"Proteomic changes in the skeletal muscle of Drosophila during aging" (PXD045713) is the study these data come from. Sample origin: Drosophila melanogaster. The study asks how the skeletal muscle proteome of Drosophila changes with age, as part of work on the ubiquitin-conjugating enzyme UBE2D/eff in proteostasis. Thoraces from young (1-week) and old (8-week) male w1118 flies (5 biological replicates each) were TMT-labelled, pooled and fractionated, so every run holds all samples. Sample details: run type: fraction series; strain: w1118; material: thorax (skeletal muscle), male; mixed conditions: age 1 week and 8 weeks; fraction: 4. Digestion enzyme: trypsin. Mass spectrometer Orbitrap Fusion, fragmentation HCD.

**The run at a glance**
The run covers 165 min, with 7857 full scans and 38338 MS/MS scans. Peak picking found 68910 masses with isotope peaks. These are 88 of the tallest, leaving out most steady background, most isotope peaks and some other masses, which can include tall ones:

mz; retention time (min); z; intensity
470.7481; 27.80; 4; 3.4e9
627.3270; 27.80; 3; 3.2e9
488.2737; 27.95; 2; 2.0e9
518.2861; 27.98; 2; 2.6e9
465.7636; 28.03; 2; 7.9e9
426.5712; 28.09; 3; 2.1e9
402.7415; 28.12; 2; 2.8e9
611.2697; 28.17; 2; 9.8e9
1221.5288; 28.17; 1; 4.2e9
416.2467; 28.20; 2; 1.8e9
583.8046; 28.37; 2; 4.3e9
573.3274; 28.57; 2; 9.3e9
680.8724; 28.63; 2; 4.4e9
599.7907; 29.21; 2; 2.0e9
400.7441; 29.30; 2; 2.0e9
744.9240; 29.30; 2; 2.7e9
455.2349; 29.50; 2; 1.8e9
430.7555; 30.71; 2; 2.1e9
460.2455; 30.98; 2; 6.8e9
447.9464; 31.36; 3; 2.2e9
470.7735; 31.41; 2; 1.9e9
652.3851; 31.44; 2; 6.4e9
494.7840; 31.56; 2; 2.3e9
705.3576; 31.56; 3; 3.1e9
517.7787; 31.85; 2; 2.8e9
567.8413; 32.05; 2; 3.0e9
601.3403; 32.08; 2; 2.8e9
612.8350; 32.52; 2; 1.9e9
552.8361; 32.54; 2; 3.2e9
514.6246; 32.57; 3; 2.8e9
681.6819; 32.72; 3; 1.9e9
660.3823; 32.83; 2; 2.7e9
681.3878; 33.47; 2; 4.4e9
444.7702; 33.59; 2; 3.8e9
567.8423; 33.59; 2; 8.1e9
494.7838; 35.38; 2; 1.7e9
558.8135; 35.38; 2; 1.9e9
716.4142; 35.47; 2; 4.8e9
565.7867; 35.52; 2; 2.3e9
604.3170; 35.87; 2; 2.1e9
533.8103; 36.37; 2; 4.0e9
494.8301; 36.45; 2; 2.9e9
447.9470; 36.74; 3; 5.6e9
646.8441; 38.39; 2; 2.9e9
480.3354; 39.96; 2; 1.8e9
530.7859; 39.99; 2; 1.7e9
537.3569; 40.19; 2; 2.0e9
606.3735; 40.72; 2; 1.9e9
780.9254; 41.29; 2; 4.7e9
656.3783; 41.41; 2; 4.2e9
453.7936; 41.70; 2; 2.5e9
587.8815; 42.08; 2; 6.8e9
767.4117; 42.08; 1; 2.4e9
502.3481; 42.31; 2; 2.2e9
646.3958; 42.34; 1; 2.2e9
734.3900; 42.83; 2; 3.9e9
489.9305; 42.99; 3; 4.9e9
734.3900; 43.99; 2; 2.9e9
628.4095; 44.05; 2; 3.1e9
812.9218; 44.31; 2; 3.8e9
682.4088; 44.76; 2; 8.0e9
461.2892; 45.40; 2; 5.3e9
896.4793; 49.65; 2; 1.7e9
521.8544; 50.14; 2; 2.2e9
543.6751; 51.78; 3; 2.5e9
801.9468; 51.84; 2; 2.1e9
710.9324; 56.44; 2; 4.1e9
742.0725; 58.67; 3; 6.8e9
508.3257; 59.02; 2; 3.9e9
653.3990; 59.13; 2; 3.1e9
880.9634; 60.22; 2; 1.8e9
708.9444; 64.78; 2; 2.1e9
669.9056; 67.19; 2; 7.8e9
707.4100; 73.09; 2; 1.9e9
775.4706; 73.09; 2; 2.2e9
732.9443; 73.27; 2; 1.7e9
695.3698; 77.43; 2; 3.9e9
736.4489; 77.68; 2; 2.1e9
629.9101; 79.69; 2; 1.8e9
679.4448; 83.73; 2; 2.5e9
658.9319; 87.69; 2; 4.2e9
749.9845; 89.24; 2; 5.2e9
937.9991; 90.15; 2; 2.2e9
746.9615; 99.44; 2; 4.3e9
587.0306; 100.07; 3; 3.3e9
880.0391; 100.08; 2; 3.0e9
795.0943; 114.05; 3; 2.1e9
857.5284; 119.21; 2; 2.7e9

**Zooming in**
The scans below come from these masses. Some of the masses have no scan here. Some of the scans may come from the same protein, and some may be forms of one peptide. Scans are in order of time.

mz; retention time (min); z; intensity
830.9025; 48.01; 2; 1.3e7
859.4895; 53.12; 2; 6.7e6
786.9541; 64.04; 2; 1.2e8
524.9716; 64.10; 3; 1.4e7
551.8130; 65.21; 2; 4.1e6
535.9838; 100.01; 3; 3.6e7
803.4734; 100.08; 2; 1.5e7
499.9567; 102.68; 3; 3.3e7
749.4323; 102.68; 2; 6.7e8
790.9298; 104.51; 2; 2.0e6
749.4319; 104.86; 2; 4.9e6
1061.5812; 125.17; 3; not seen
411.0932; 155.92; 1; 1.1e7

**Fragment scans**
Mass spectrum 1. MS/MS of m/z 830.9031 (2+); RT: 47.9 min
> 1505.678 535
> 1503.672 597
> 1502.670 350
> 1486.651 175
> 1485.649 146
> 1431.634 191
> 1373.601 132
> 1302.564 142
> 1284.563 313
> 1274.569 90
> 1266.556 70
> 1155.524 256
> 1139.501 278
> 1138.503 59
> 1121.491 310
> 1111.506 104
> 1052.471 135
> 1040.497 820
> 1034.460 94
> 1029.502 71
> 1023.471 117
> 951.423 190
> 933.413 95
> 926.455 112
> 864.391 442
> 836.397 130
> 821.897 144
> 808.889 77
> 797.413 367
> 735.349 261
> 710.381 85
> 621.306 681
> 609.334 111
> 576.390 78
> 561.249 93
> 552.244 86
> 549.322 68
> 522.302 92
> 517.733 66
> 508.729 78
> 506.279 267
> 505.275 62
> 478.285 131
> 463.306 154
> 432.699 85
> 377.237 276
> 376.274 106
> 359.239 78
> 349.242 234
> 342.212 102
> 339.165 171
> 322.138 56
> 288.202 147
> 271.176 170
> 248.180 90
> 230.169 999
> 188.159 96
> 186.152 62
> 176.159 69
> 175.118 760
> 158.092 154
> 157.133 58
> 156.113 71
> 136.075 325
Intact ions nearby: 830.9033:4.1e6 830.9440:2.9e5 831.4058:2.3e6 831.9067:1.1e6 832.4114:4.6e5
Assignments: 175.118 (y1 +R), 288.202 (y2 +L), 359.239 (y3 +A), 522.302 (y4 +Y), 609.334 (y5 +S), 710.381 (y6 +T), 797.413 (y7 +S), 926.455 (y8 +E), 1040.497 (y9 +N), 1155.524 (y10 +D), 1284.563 (y11 +E), 377.237 (b1 +(+229.16)-F), 506.279 (b2 +E), 621.306 (b3 +D), 735.349 (b4 +N), 864.391 (b5 +E), 951.423 (b6 +S), 1052.471 (b7 +T), 1139.501 (b8 +S), 1302.564 (b9 +Y), 1373.601 (b10 +A), 158.092 (y1-17), 271.176 (y2-17), 342.212 (y3-17), 505.275 (y4-17), 1023.471 (y9-17), 1138.503 (y10-17), 1266.556 (y11-18), 933.413 (b6-18), 1034.460 (b7-18), 1121.491 (b8-18), 349.242 (a1), 478.285 (a2), 836.397 (a5), 1111.506 (a8), 1274.569 (a9), 821.897 (p-18(2+)), 322.138 (internal SYA), 136.075 (immonium Y), 230.169 (whole tag)
Candidate peptides:
1. (+229.16)-FEDNESTSYALR - confident, 99%
From: Glycogen [starch] synthase (Glys, Q9VFC8)

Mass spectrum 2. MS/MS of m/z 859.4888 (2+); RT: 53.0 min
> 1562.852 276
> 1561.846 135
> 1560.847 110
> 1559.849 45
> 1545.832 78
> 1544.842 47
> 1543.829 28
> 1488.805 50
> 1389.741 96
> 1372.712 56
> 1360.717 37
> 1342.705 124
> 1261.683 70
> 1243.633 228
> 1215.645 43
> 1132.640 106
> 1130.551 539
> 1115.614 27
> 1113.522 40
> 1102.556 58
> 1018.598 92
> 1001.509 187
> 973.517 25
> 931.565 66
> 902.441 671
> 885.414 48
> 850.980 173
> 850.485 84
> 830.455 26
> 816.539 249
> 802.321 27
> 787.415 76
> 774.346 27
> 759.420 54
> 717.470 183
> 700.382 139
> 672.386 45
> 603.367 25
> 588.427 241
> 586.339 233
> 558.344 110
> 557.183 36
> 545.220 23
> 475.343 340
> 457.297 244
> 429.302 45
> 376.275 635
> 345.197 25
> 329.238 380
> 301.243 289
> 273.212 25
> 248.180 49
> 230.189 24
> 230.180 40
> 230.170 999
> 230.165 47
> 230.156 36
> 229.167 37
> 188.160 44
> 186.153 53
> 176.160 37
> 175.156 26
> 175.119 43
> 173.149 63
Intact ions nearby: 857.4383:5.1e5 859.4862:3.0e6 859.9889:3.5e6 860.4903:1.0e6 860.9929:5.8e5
Assignments: 376.275 (y1 +K(+229.16)), 475.343 (y2 +V), 588.427 (y3 +I), 717.470 (y4 +E), 816.539 (y5 +V), 931.565 (y6 +D), 1018.598 (y7 +S), 1132.640 (y8 +N), 1261.683 (y9 +E), 1389.741 (y10 +Q), 329.238 (b1 +(+229.16)-V), 457.297 (b2 +Q), 586.339 (b3 +E), 700.382 (b4 +N), 787.415 (b5 +S), 902.441 (b6 +D), 1001.509 (b7 +V), 1130.551 (b8 +E), 1243.633 (b9 +I), 1342.705 (b10 +V), 1115.614 (y8-17), 1372.712 (y10-17), 885.414 (b6-17), 1113.522 (b8-17), 301.243 (a1), 429.302 (a2), 558.344 (a3), 672.386 (a4), 759.420 (a5), 973.517 (a7), 1102.556 (a8), 1215.645 (a9), 850.485 (p-18(2+)), 850.980 (p-17(2+)), 230.170 (whole tag)
Candidate peptides:
1. (+229.16)-VQENSDVEIVK(+229.16) - confident, 99%
From: Uncharacterized protein, isoform A (anon-EST:fe2A9, Q59DP4)

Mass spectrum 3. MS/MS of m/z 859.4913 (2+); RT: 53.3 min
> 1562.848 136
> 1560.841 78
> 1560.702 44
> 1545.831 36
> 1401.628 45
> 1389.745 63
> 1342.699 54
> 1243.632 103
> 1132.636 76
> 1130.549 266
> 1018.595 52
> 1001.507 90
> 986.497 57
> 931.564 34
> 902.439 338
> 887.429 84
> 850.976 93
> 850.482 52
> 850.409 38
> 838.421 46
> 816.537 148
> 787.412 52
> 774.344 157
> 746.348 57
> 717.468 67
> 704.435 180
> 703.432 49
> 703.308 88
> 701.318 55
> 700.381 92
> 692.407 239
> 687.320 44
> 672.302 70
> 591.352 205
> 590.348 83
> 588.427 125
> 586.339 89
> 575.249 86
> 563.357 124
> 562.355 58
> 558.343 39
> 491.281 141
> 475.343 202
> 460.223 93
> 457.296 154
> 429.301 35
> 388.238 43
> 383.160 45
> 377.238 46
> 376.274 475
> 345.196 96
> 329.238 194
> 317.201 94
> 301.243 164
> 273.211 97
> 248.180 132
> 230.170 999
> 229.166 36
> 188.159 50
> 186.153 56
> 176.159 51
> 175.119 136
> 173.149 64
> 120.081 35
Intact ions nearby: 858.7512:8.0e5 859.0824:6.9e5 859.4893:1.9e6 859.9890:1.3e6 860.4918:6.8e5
The same precursor as scan 2 and at about the same time. The peaks in common include that scan's y2, y3, y4, y5, y6, y7, y8 and y10.
Assignments: 376.274 (y1 +K(+229.16)), 475.343 (y2 +V), 588.427 (y3 +I), 717.468 (y4 +E), 816.537 (y5 +V), 931.564 (y6 +D), 1018.595 (y7 +S), 1132.636 (y8 +N), 1389.745 (y10 +QE), 329.238 (b1 +(+229.16)-V), 457.296 (b2 +Q), 586.339 (b3 +E), 700.381 (b4 +N), 787.412 (b5 +S), 902.439 (b6 +D), 1001.507 (b7 +V), 1130.549 (b8 +E), 1243.632 (b9 +I), 1342.699 (b10 +V), 301.243 (a1), 429.301 (a2), 558.343 (a3), 850.482 (p-18(2+)), 850.976 (p-17(2+)), 230.170 (whole tag)
Candidate peptides:
1. (+229.16)-VQENSDVEIVK(+229.16) - confident, 99%
From: Uncharacterized protein, isoform A (anon-EST:fe2A9, Q59DP4)

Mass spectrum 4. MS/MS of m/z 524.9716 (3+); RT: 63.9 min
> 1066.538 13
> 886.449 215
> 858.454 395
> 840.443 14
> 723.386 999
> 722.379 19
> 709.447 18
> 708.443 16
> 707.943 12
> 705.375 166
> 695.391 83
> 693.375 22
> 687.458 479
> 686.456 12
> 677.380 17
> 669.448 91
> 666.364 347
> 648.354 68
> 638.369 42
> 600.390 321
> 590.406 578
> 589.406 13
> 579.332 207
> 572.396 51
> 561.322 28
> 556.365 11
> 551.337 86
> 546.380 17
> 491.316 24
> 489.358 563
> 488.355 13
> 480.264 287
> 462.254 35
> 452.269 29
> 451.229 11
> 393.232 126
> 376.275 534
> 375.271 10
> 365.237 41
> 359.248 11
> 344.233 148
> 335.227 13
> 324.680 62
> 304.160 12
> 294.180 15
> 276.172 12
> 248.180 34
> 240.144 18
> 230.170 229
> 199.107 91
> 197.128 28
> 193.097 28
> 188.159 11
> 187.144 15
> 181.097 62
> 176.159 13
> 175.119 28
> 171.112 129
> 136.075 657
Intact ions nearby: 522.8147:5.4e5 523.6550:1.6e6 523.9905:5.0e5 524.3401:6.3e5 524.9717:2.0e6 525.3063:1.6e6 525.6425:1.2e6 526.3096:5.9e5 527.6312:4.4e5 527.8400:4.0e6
Assignments: 376.275 (y1 +K(+229.16)), 489.358 (y2 +L), 590.406 (y3 +T), 687.458 (y4 +P), 344.233 (y4(2+)), 393.232 (b1 +(+229.16)-Y), 480.264 (b2 +S), 579.332 (b3 +V), 666.364 (b4 +S), 723.386 (b5 +G), 886.449 (b6 +Y), 359.248 (y1-17), 572.396 (y3-18), 669.448 (y4-18), 335.227 (y4-18(2+)), 462.254 (b2-18), 561.322 (b3-18), 648.354 (b4-18), 705.375 (b5-18), 1066.538 (b8-18), 365.237 (a1), 452.269 (a2), 551.337 (a3), 638.369 (a4), 695.391 (a5), 858.454 (a6), 171.112 (internal PT-28), 181.097 (internal PT-18), 199.107 (internal PT), 136.075 (immonium Y), 230.170 (whole tag)
Candidate peptides:
1. (+229.16)-YSVSGYPTLK(+229.16) - confident, 99%
From: Protein disulfide-isomerase (Q9TWZ1)

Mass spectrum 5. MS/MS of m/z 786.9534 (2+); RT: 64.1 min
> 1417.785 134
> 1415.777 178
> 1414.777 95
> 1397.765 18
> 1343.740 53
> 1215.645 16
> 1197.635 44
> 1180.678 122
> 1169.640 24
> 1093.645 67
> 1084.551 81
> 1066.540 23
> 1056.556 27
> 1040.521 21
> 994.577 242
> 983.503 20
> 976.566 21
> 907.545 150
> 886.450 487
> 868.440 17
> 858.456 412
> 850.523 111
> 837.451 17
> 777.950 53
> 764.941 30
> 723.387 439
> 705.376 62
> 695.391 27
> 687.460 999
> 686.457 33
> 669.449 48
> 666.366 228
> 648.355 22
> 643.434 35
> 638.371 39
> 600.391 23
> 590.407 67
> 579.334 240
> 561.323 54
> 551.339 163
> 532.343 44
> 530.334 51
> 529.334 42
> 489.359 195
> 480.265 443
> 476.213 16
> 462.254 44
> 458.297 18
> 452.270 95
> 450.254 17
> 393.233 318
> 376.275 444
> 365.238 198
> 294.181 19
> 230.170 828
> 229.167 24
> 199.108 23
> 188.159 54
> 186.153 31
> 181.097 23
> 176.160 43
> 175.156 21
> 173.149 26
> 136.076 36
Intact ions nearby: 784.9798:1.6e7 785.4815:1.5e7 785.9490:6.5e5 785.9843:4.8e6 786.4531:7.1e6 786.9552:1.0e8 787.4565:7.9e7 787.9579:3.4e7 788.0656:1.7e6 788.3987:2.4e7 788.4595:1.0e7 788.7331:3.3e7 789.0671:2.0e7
The same neutral mass as scan 4, at another charge and at about the same time. The peaks in common include that scan's b3, b4, b5, b6, y1, y2, y3 and y4.
Assignments: 376.275 (y1 +K(+229.16)), 489.359 (y2 +L), 590.407 (y3 +T), 687.460 (y4 +P), 850.523 (y5 +Y), 907.545 (y6 +G), 994.577 (y7 +S), 1093.645 (y8 +V), 1180.678 (y9 +S), 393.233 (b1 +(+229.16)-Y), 480.265 (b2 +S), 579.334 (b3 +V), 666.366 (b4 +S), 723.387 (b5 +G), 886.450 (b6 +Y), 983.503 (b7 +P), 1084.551 (b8 +T), 1197.635 (b9 +L), 669.449 (y4-18), 976.566 (y7-18), 462.254 (b2-18), 561.323 (b3-18), 648.355 (b4-18), 705.376 (b5-18), 868.440 (b6-18), 1066.540 (b8-18), 365.238 (a1), 452.270 (a2), 551.339 (a3), 638.371 (a4), 695.391 (a5), 858.456 (a6), 1056.556 (a8), 1169.640 (a9), 777.950 (p-18(2+)), 181.097 (internal PT-18), 199.108 (internal PT), 136.076 (immonium Y), 230.170 (whole tag)
Candidate peptides:
1. (+229.16)-YSVSGYPTLK(+229.16) - confident, 99%
From: Protein disulfide-isomerase (Q9TWZ1)

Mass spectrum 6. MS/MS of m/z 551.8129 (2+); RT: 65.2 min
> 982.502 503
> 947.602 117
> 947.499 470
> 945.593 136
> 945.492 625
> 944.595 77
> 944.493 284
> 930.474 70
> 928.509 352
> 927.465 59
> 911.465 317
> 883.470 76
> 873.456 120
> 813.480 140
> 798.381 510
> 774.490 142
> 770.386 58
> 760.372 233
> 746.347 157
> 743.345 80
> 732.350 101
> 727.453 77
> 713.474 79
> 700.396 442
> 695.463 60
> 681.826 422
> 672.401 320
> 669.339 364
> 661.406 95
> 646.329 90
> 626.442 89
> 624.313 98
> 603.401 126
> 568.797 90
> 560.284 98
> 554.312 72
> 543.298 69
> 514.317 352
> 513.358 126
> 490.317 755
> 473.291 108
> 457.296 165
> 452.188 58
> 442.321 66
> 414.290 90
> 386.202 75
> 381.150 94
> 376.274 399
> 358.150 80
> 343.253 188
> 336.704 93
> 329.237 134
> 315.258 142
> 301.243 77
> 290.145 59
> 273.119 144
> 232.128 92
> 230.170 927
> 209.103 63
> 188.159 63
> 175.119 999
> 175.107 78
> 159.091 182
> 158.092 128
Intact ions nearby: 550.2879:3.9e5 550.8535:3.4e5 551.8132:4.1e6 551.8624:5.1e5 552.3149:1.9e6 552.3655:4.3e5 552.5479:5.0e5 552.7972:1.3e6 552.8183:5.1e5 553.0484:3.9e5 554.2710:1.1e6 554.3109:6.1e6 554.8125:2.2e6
Assignments: 175.119 (y1 +R), 290.145 (y2 +D), 646.329 (y5 +GWL), 760.372 (y6 +N), 343.253 (b1 +(+229.16)-L), 457.296 (b2 +N), 514.317 (b3 +G), 700.396 (b4 +W), 813.480 (b5 +L), 928.509 (b6 +D), 158.092 (y1-17), 273.119 (y2-17), 386.202 (y3-17), 743.345 (y6-17), 315.258 (a1), 672.401 (a4), 543.298 (p-17(2+)), 358.150 (internal NGW), 159.091 (immonium W), 230.170 (whole tag)
Candidate peptides:
1. (+229.16)-LNGWLDR - confident, 99%
From: IP05783p (GstE9-RA, D8FT08)

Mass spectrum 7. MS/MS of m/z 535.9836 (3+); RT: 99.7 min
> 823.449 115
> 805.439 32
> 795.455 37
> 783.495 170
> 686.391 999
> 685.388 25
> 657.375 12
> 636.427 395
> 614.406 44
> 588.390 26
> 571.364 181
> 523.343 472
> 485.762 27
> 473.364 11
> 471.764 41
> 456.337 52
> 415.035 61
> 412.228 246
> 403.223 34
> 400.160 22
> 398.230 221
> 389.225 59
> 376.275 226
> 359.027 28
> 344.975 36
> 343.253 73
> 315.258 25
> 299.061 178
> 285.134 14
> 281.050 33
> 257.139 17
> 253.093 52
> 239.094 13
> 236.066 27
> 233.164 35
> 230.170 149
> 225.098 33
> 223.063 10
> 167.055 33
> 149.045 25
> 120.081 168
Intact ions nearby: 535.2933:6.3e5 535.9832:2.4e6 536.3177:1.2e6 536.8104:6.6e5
Assignments: 376.275 (y1 +K(+229.16)), 523.343 (y2 +F), 636.427 (y3 +L), 783.495 (y4 +F), 823.449 (b5), 805.439 (b5-18), 795.455 (a5), 120.081 (immonium F), 230.170 (whole tag)
Candidate peptides:
1. (+229.16)-AYYVPFLFK(+229.16) - probable, 90%
From: Leucine-rich PPR motif-containing protein, mitochondrial (bsf, Q9VJ86)

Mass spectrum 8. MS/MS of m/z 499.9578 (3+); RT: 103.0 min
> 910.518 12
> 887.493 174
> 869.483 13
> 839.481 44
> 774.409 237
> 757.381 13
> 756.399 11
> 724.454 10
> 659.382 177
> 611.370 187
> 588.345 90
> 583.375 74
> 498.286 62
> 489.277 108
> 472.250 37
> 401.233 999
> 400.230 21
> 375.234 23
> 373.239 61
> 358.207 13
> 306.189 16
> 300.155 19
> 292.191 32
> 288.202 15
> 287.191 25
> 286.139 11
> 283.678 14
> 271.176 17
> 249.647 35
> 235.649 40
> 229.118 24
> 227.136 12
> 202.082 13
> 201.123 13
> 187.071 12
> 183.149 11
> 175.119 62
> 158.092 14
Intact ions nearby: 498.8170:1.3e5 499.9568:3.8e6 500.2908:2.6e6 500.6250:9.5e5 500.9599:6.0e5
Assignments: 175.119 (y1 +R), 288.202 (y2 +L), 375.234 (y3 +S), 489.277 (y4 +N), 588.345 (y5 +V), 659.382 (y6 +A), 774.409 (y7 +D), 887.493 (y8 +L), 287.191 (b1 +(+229.16)-G), 401.233 (b2 +N), 498.286 (b3 +P), 611.370 (b4 +L), 724.454 (b5 +L), 839.481 (b6 +D), 910.518 (b7 +A), 158.092 (y1-17), 271.176 (y2-17), 358.207 (y3-17), 472.250 (y4-17), 756.399 (y7-18), 757.381 (y7-17), 869.483 (y8-18), 373.239 (a2), 583.375 (a4), 187.071 (internal DA), 201.123 (internal SL), 202.082 (internal NS), 229.118 (internal LD), 286.139 (internal DAV), 300.155 (internal LDA)
Candidate peptides:
1. (+229.16)-GNPLLDAVNSLR - confident, 99%
From: Glycogen [starch] synthase (Glys, Q9VFC8)

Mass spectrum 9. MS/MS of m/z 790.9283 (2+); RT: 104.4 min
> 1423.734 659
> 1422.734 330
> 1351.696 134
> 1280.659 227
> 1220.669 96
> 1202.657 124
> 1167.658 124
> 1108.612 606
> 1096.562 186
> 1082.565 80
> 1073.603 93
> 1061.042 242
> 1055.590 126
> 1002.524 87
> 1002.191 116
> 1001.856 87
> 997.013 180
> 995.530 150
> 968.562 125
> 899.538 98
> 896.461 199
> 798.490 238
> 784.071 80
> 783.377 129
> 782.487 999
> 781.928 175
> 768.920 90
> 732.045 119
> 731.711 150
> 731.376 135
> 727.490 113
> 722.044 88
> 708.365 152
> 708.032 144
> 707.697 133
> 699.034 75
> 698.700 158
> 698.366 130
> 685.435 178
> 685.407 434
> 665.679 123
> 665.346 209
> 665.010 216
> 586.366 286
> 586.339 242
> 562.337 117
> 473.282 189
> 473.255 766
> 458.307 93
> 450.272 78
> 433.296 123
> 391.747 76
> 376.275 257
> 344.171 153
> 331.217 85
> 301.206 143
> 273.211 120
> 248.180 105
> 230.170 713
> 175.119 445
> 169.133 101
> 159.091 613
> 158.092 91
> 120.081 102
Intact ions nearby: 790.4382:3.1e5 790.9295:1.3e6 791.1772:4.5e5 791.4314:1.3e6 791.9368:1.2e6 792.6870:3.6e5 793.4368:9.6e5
Assignments: 175.119 (y1 +R), 783.377 (y6), 896.461 (y7 +I), 995.530 (y8 +V), 1108.612 (y9 +L), 1280.659 (y11 +GD), 301.206 (b1 +(+229.16)-A), 473.255 (b3 +GD), 586.339 (b4 +L), 685.407 (b5 +V), 798.490 (b6 +I), 899.538 (b7 +T), 1073.603 (b9 +SS), 1220.669 (b10 +F), 158.092 (y1-17), 344.171 (y2-17), 968.562 (b8-18), 1055.590 (b9-18), 1202.657 (b10-18), 273.211 (a1), 781.928 (p-18(2+)), 120.081 (immonium F), 159.091 (immonium W), 230.170 (whole tag)
Candidate peptides:
1. (+229.16)-AGDLVITSSFWR - probable, 90%
From: Protein mahjong (mahj, Q9W2F2)

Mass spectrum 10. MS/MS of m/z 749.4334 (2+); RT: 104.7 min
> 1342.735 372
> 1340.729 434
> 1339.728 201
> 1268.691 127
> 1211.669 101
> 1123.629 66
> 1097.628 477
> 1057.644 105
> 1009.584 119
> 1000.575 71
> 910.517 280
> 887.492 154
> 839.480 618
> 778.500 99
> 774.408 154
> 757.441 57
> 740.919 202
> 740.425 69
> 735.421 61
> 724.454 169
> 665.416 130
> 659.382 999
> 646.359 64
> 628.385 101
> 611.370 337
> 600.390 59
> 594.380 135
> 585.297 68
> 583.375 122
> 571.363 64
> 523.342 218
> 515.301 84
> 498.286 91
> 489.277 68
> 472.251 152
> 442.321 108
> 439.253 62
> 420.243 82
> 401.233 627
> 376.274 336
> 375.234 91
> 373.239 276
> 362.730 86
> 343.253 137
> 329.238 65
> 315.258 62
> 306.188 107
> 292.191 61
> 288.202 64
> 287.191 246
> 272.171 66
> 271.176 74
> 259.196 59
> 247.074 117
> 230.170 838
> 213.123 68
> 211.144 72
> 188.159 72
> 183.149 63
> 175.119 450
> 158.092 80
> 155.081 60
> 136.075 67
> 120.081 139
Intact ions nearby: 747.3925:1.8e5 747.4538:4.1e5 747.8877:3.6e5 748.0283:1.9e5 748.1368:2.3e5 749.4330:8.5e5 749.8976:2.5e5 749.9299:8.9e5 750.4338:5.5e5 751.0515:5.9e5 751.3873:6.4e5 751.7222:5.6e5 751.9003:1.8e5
The same neutral mass as scan 8, at another charge, but 2 min later. Recurring here: scan 8's b7, y1, y2, y3, y4, y6, y7 and y8.
Assignments: 175.119 (y1 +R), 288.202 (y2 +L), 375.234 (y3 +S), 489.277 (y4 +N), 659.382 (y6 +AV), 774.408 (y7 +D), 887.492 (y8 +L), 1000.575 (y9 +L), 1097.628 (y10 +P), 1211.669 (y11 +N), 287.191 (b1 +(+229.16)-G), 401.233 (b2 +N), 498.286 (b3 +P), 611.370 (b4 +L), 724.454 (b5 +L), 839.480 (b6 +D), 910.517 (b7 +A), 1009.584 (b8 +V), 1123.629 (b9 +N), 158.092 (y1-17), 271.176 (y2-17), 472.251 (y4-17), 259.196 (a1), 373.239 (a2), 583.375 (a4), 740.425 (p-18(2+)), 740.919 (p-17(2+)), 183.149 (internal PL-28), 211.144 (internal PL), 439.253 (internal PLLD), 230.170 (whole tag)
Candidate peptides:
1. (+229.16)-GNPLLDAVNSLR - confident, 99%
From: Glycogen [starch] synthase (Glys, Q9VFC8)

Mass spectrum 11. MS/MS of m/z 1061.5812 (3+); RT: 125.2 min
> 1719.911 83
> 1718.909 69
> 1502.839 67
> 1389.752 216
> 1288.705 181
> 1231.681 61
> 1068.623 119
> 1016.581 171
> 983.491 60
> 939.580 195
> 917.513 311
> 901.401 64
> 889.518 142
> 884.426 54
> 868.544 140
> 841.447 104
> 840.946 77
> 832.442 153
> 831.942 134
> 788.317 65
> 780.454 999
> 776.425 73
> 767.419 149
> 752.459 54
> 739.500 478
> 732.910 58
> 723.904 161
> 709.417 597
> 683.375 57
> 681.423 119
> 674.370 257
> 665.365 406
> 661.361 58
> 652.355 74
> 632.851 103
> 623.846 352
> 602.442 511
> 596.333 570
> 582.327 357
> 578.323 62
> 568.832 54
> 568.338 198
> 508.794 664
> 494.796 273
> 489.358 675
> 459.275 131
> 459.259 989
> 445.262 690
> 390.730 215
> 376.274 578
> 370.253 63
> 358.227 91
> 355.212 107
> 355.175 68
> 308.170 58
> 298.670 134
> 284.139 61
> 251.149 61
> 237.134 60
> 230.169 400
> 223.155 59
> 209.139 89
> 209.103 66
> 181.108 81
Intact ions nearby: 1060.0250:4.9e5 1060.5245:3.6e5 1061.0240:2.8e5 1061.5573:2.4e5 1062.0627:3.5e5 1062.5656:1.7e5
Assignments: 376.274 (y1 +K(+229.16)), 489.358 (y2 +L), 602.442 (y3 +L), 739.500 (y4 +H), 370.253 (y4(2+)), 868.544 (y5 +E), 939.580 (y6 +A), 1068.623 (y7 +E), 1231.681 (y8 +Y), 1288.705 (y9 +G), 1389.752 (y10 +T), 1502.839 (y11 +I), 1718.909 (y13 +SE), 358.227 (b2 +(+229.16)-GA), 459.275 (b3 +T), 596.333 (b4 +H), 298.670 (b4(2+)), 709.417 (b5 +L), 355.212 (b5(2+)), 780.454 (b6 +A), 390.730 (b6(2+)), 917.513 (b7 +H), 459.259 (b7(2+)), 1016.581 (b8 +V), 508.794 (b8(2+)), 582.327 (b9(2+) +F), 632.851 (b10(2+) +T), 683.375 (b11(2+) +T), 732.910 (b12(2+) +V), 776.425 (b13(2+) +S), 840.946 (b14(2+) +E), 578.323 (b4-18), 623.846 (b10-18(2+)), 674.370 (b11-18(2+)), 723.904 (b12-18(2+)), 767.419 (b13-18(2+)), 831.942 (b14-18(2+)), 568.338 (a4), 681.423 (a5), 752.459 (a6), 889.518 (a7), 181.108 (internal AH-28), 209.103 (internal AH), 209.139 (internal HV-28), 223.155 (internal HL-28), 237.134 (internal HV), 251.149 (internal HL), 308.170 (internal AHV), 230.169 (whole tag), 832.442 (b14-18(2+) isotope), 841.447 (b14(2+) isotope), 1719.911 (y13 isotope)
Candidate peptides:
1. (+229.16)-GATHLAHVFTTVSEITGYEAEHLLK(+229.16) - confident, 99%
From: Glycogen [starch] synthase (Glys, Q9VFC8)

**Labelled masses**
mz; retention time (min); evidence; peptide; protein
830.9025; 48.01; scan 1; (+229.16)-FEDNESTSYALR; Glys
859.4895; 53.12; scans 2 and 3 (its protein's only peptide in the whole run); (+229.16)-VQENSDVEIVK(+229.16); anon-EST:fe2A9 (rests on one peptide)
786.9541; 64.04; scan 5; (+229.16)-YSVSGYPTLK(+229.16); Protein disulfide-isomerase (Q9TWZ1)
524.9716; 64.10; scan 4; (+229.16)-YSVSGYPTLK(+229.16); Protein disulfide-isomerase (Q9TWZ1)
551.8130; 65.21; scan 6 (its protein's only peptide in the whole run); (+229.16)-LNGWLDR; GstE9-RA (rests on one peptide)
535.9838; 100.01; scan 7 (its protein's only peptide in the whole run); (+229.16)-AYYVPFLFK(+229.16); bsf (rests on one peptide)
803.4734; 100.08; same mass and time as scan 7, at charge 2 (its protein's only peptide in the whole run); (+229.16)-AYYVPFLFK(+229.16); bsf (rests on one peptide)
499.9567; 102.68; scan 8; (+229.16)-GNPLLDAVNSLR; Glys
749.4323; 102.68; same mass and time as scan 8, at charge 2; (+229.16)-GNPLLDAVNSLR; Glys
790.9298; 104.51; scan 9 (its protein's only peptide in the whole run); (+229.16)-AGDLVITSSFWR; mahj (rests on one peptide)
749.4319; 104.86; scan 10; (+229.16)-GNPLLDAVNSLR; Glys
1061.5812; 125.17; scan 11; (+229.16)-GATHLAHVFTTVSEITGYEAEHLLK(+229.16); Glys
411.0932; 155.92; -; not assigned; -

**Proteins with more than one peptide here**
- Scans 1, 8, 10 and 11: 3 peptides of Glycogen [starch] synthase (Glys, Q9VFC8). These scans cover residues 9-20, 107-118 and 278-302 of its 709 residues.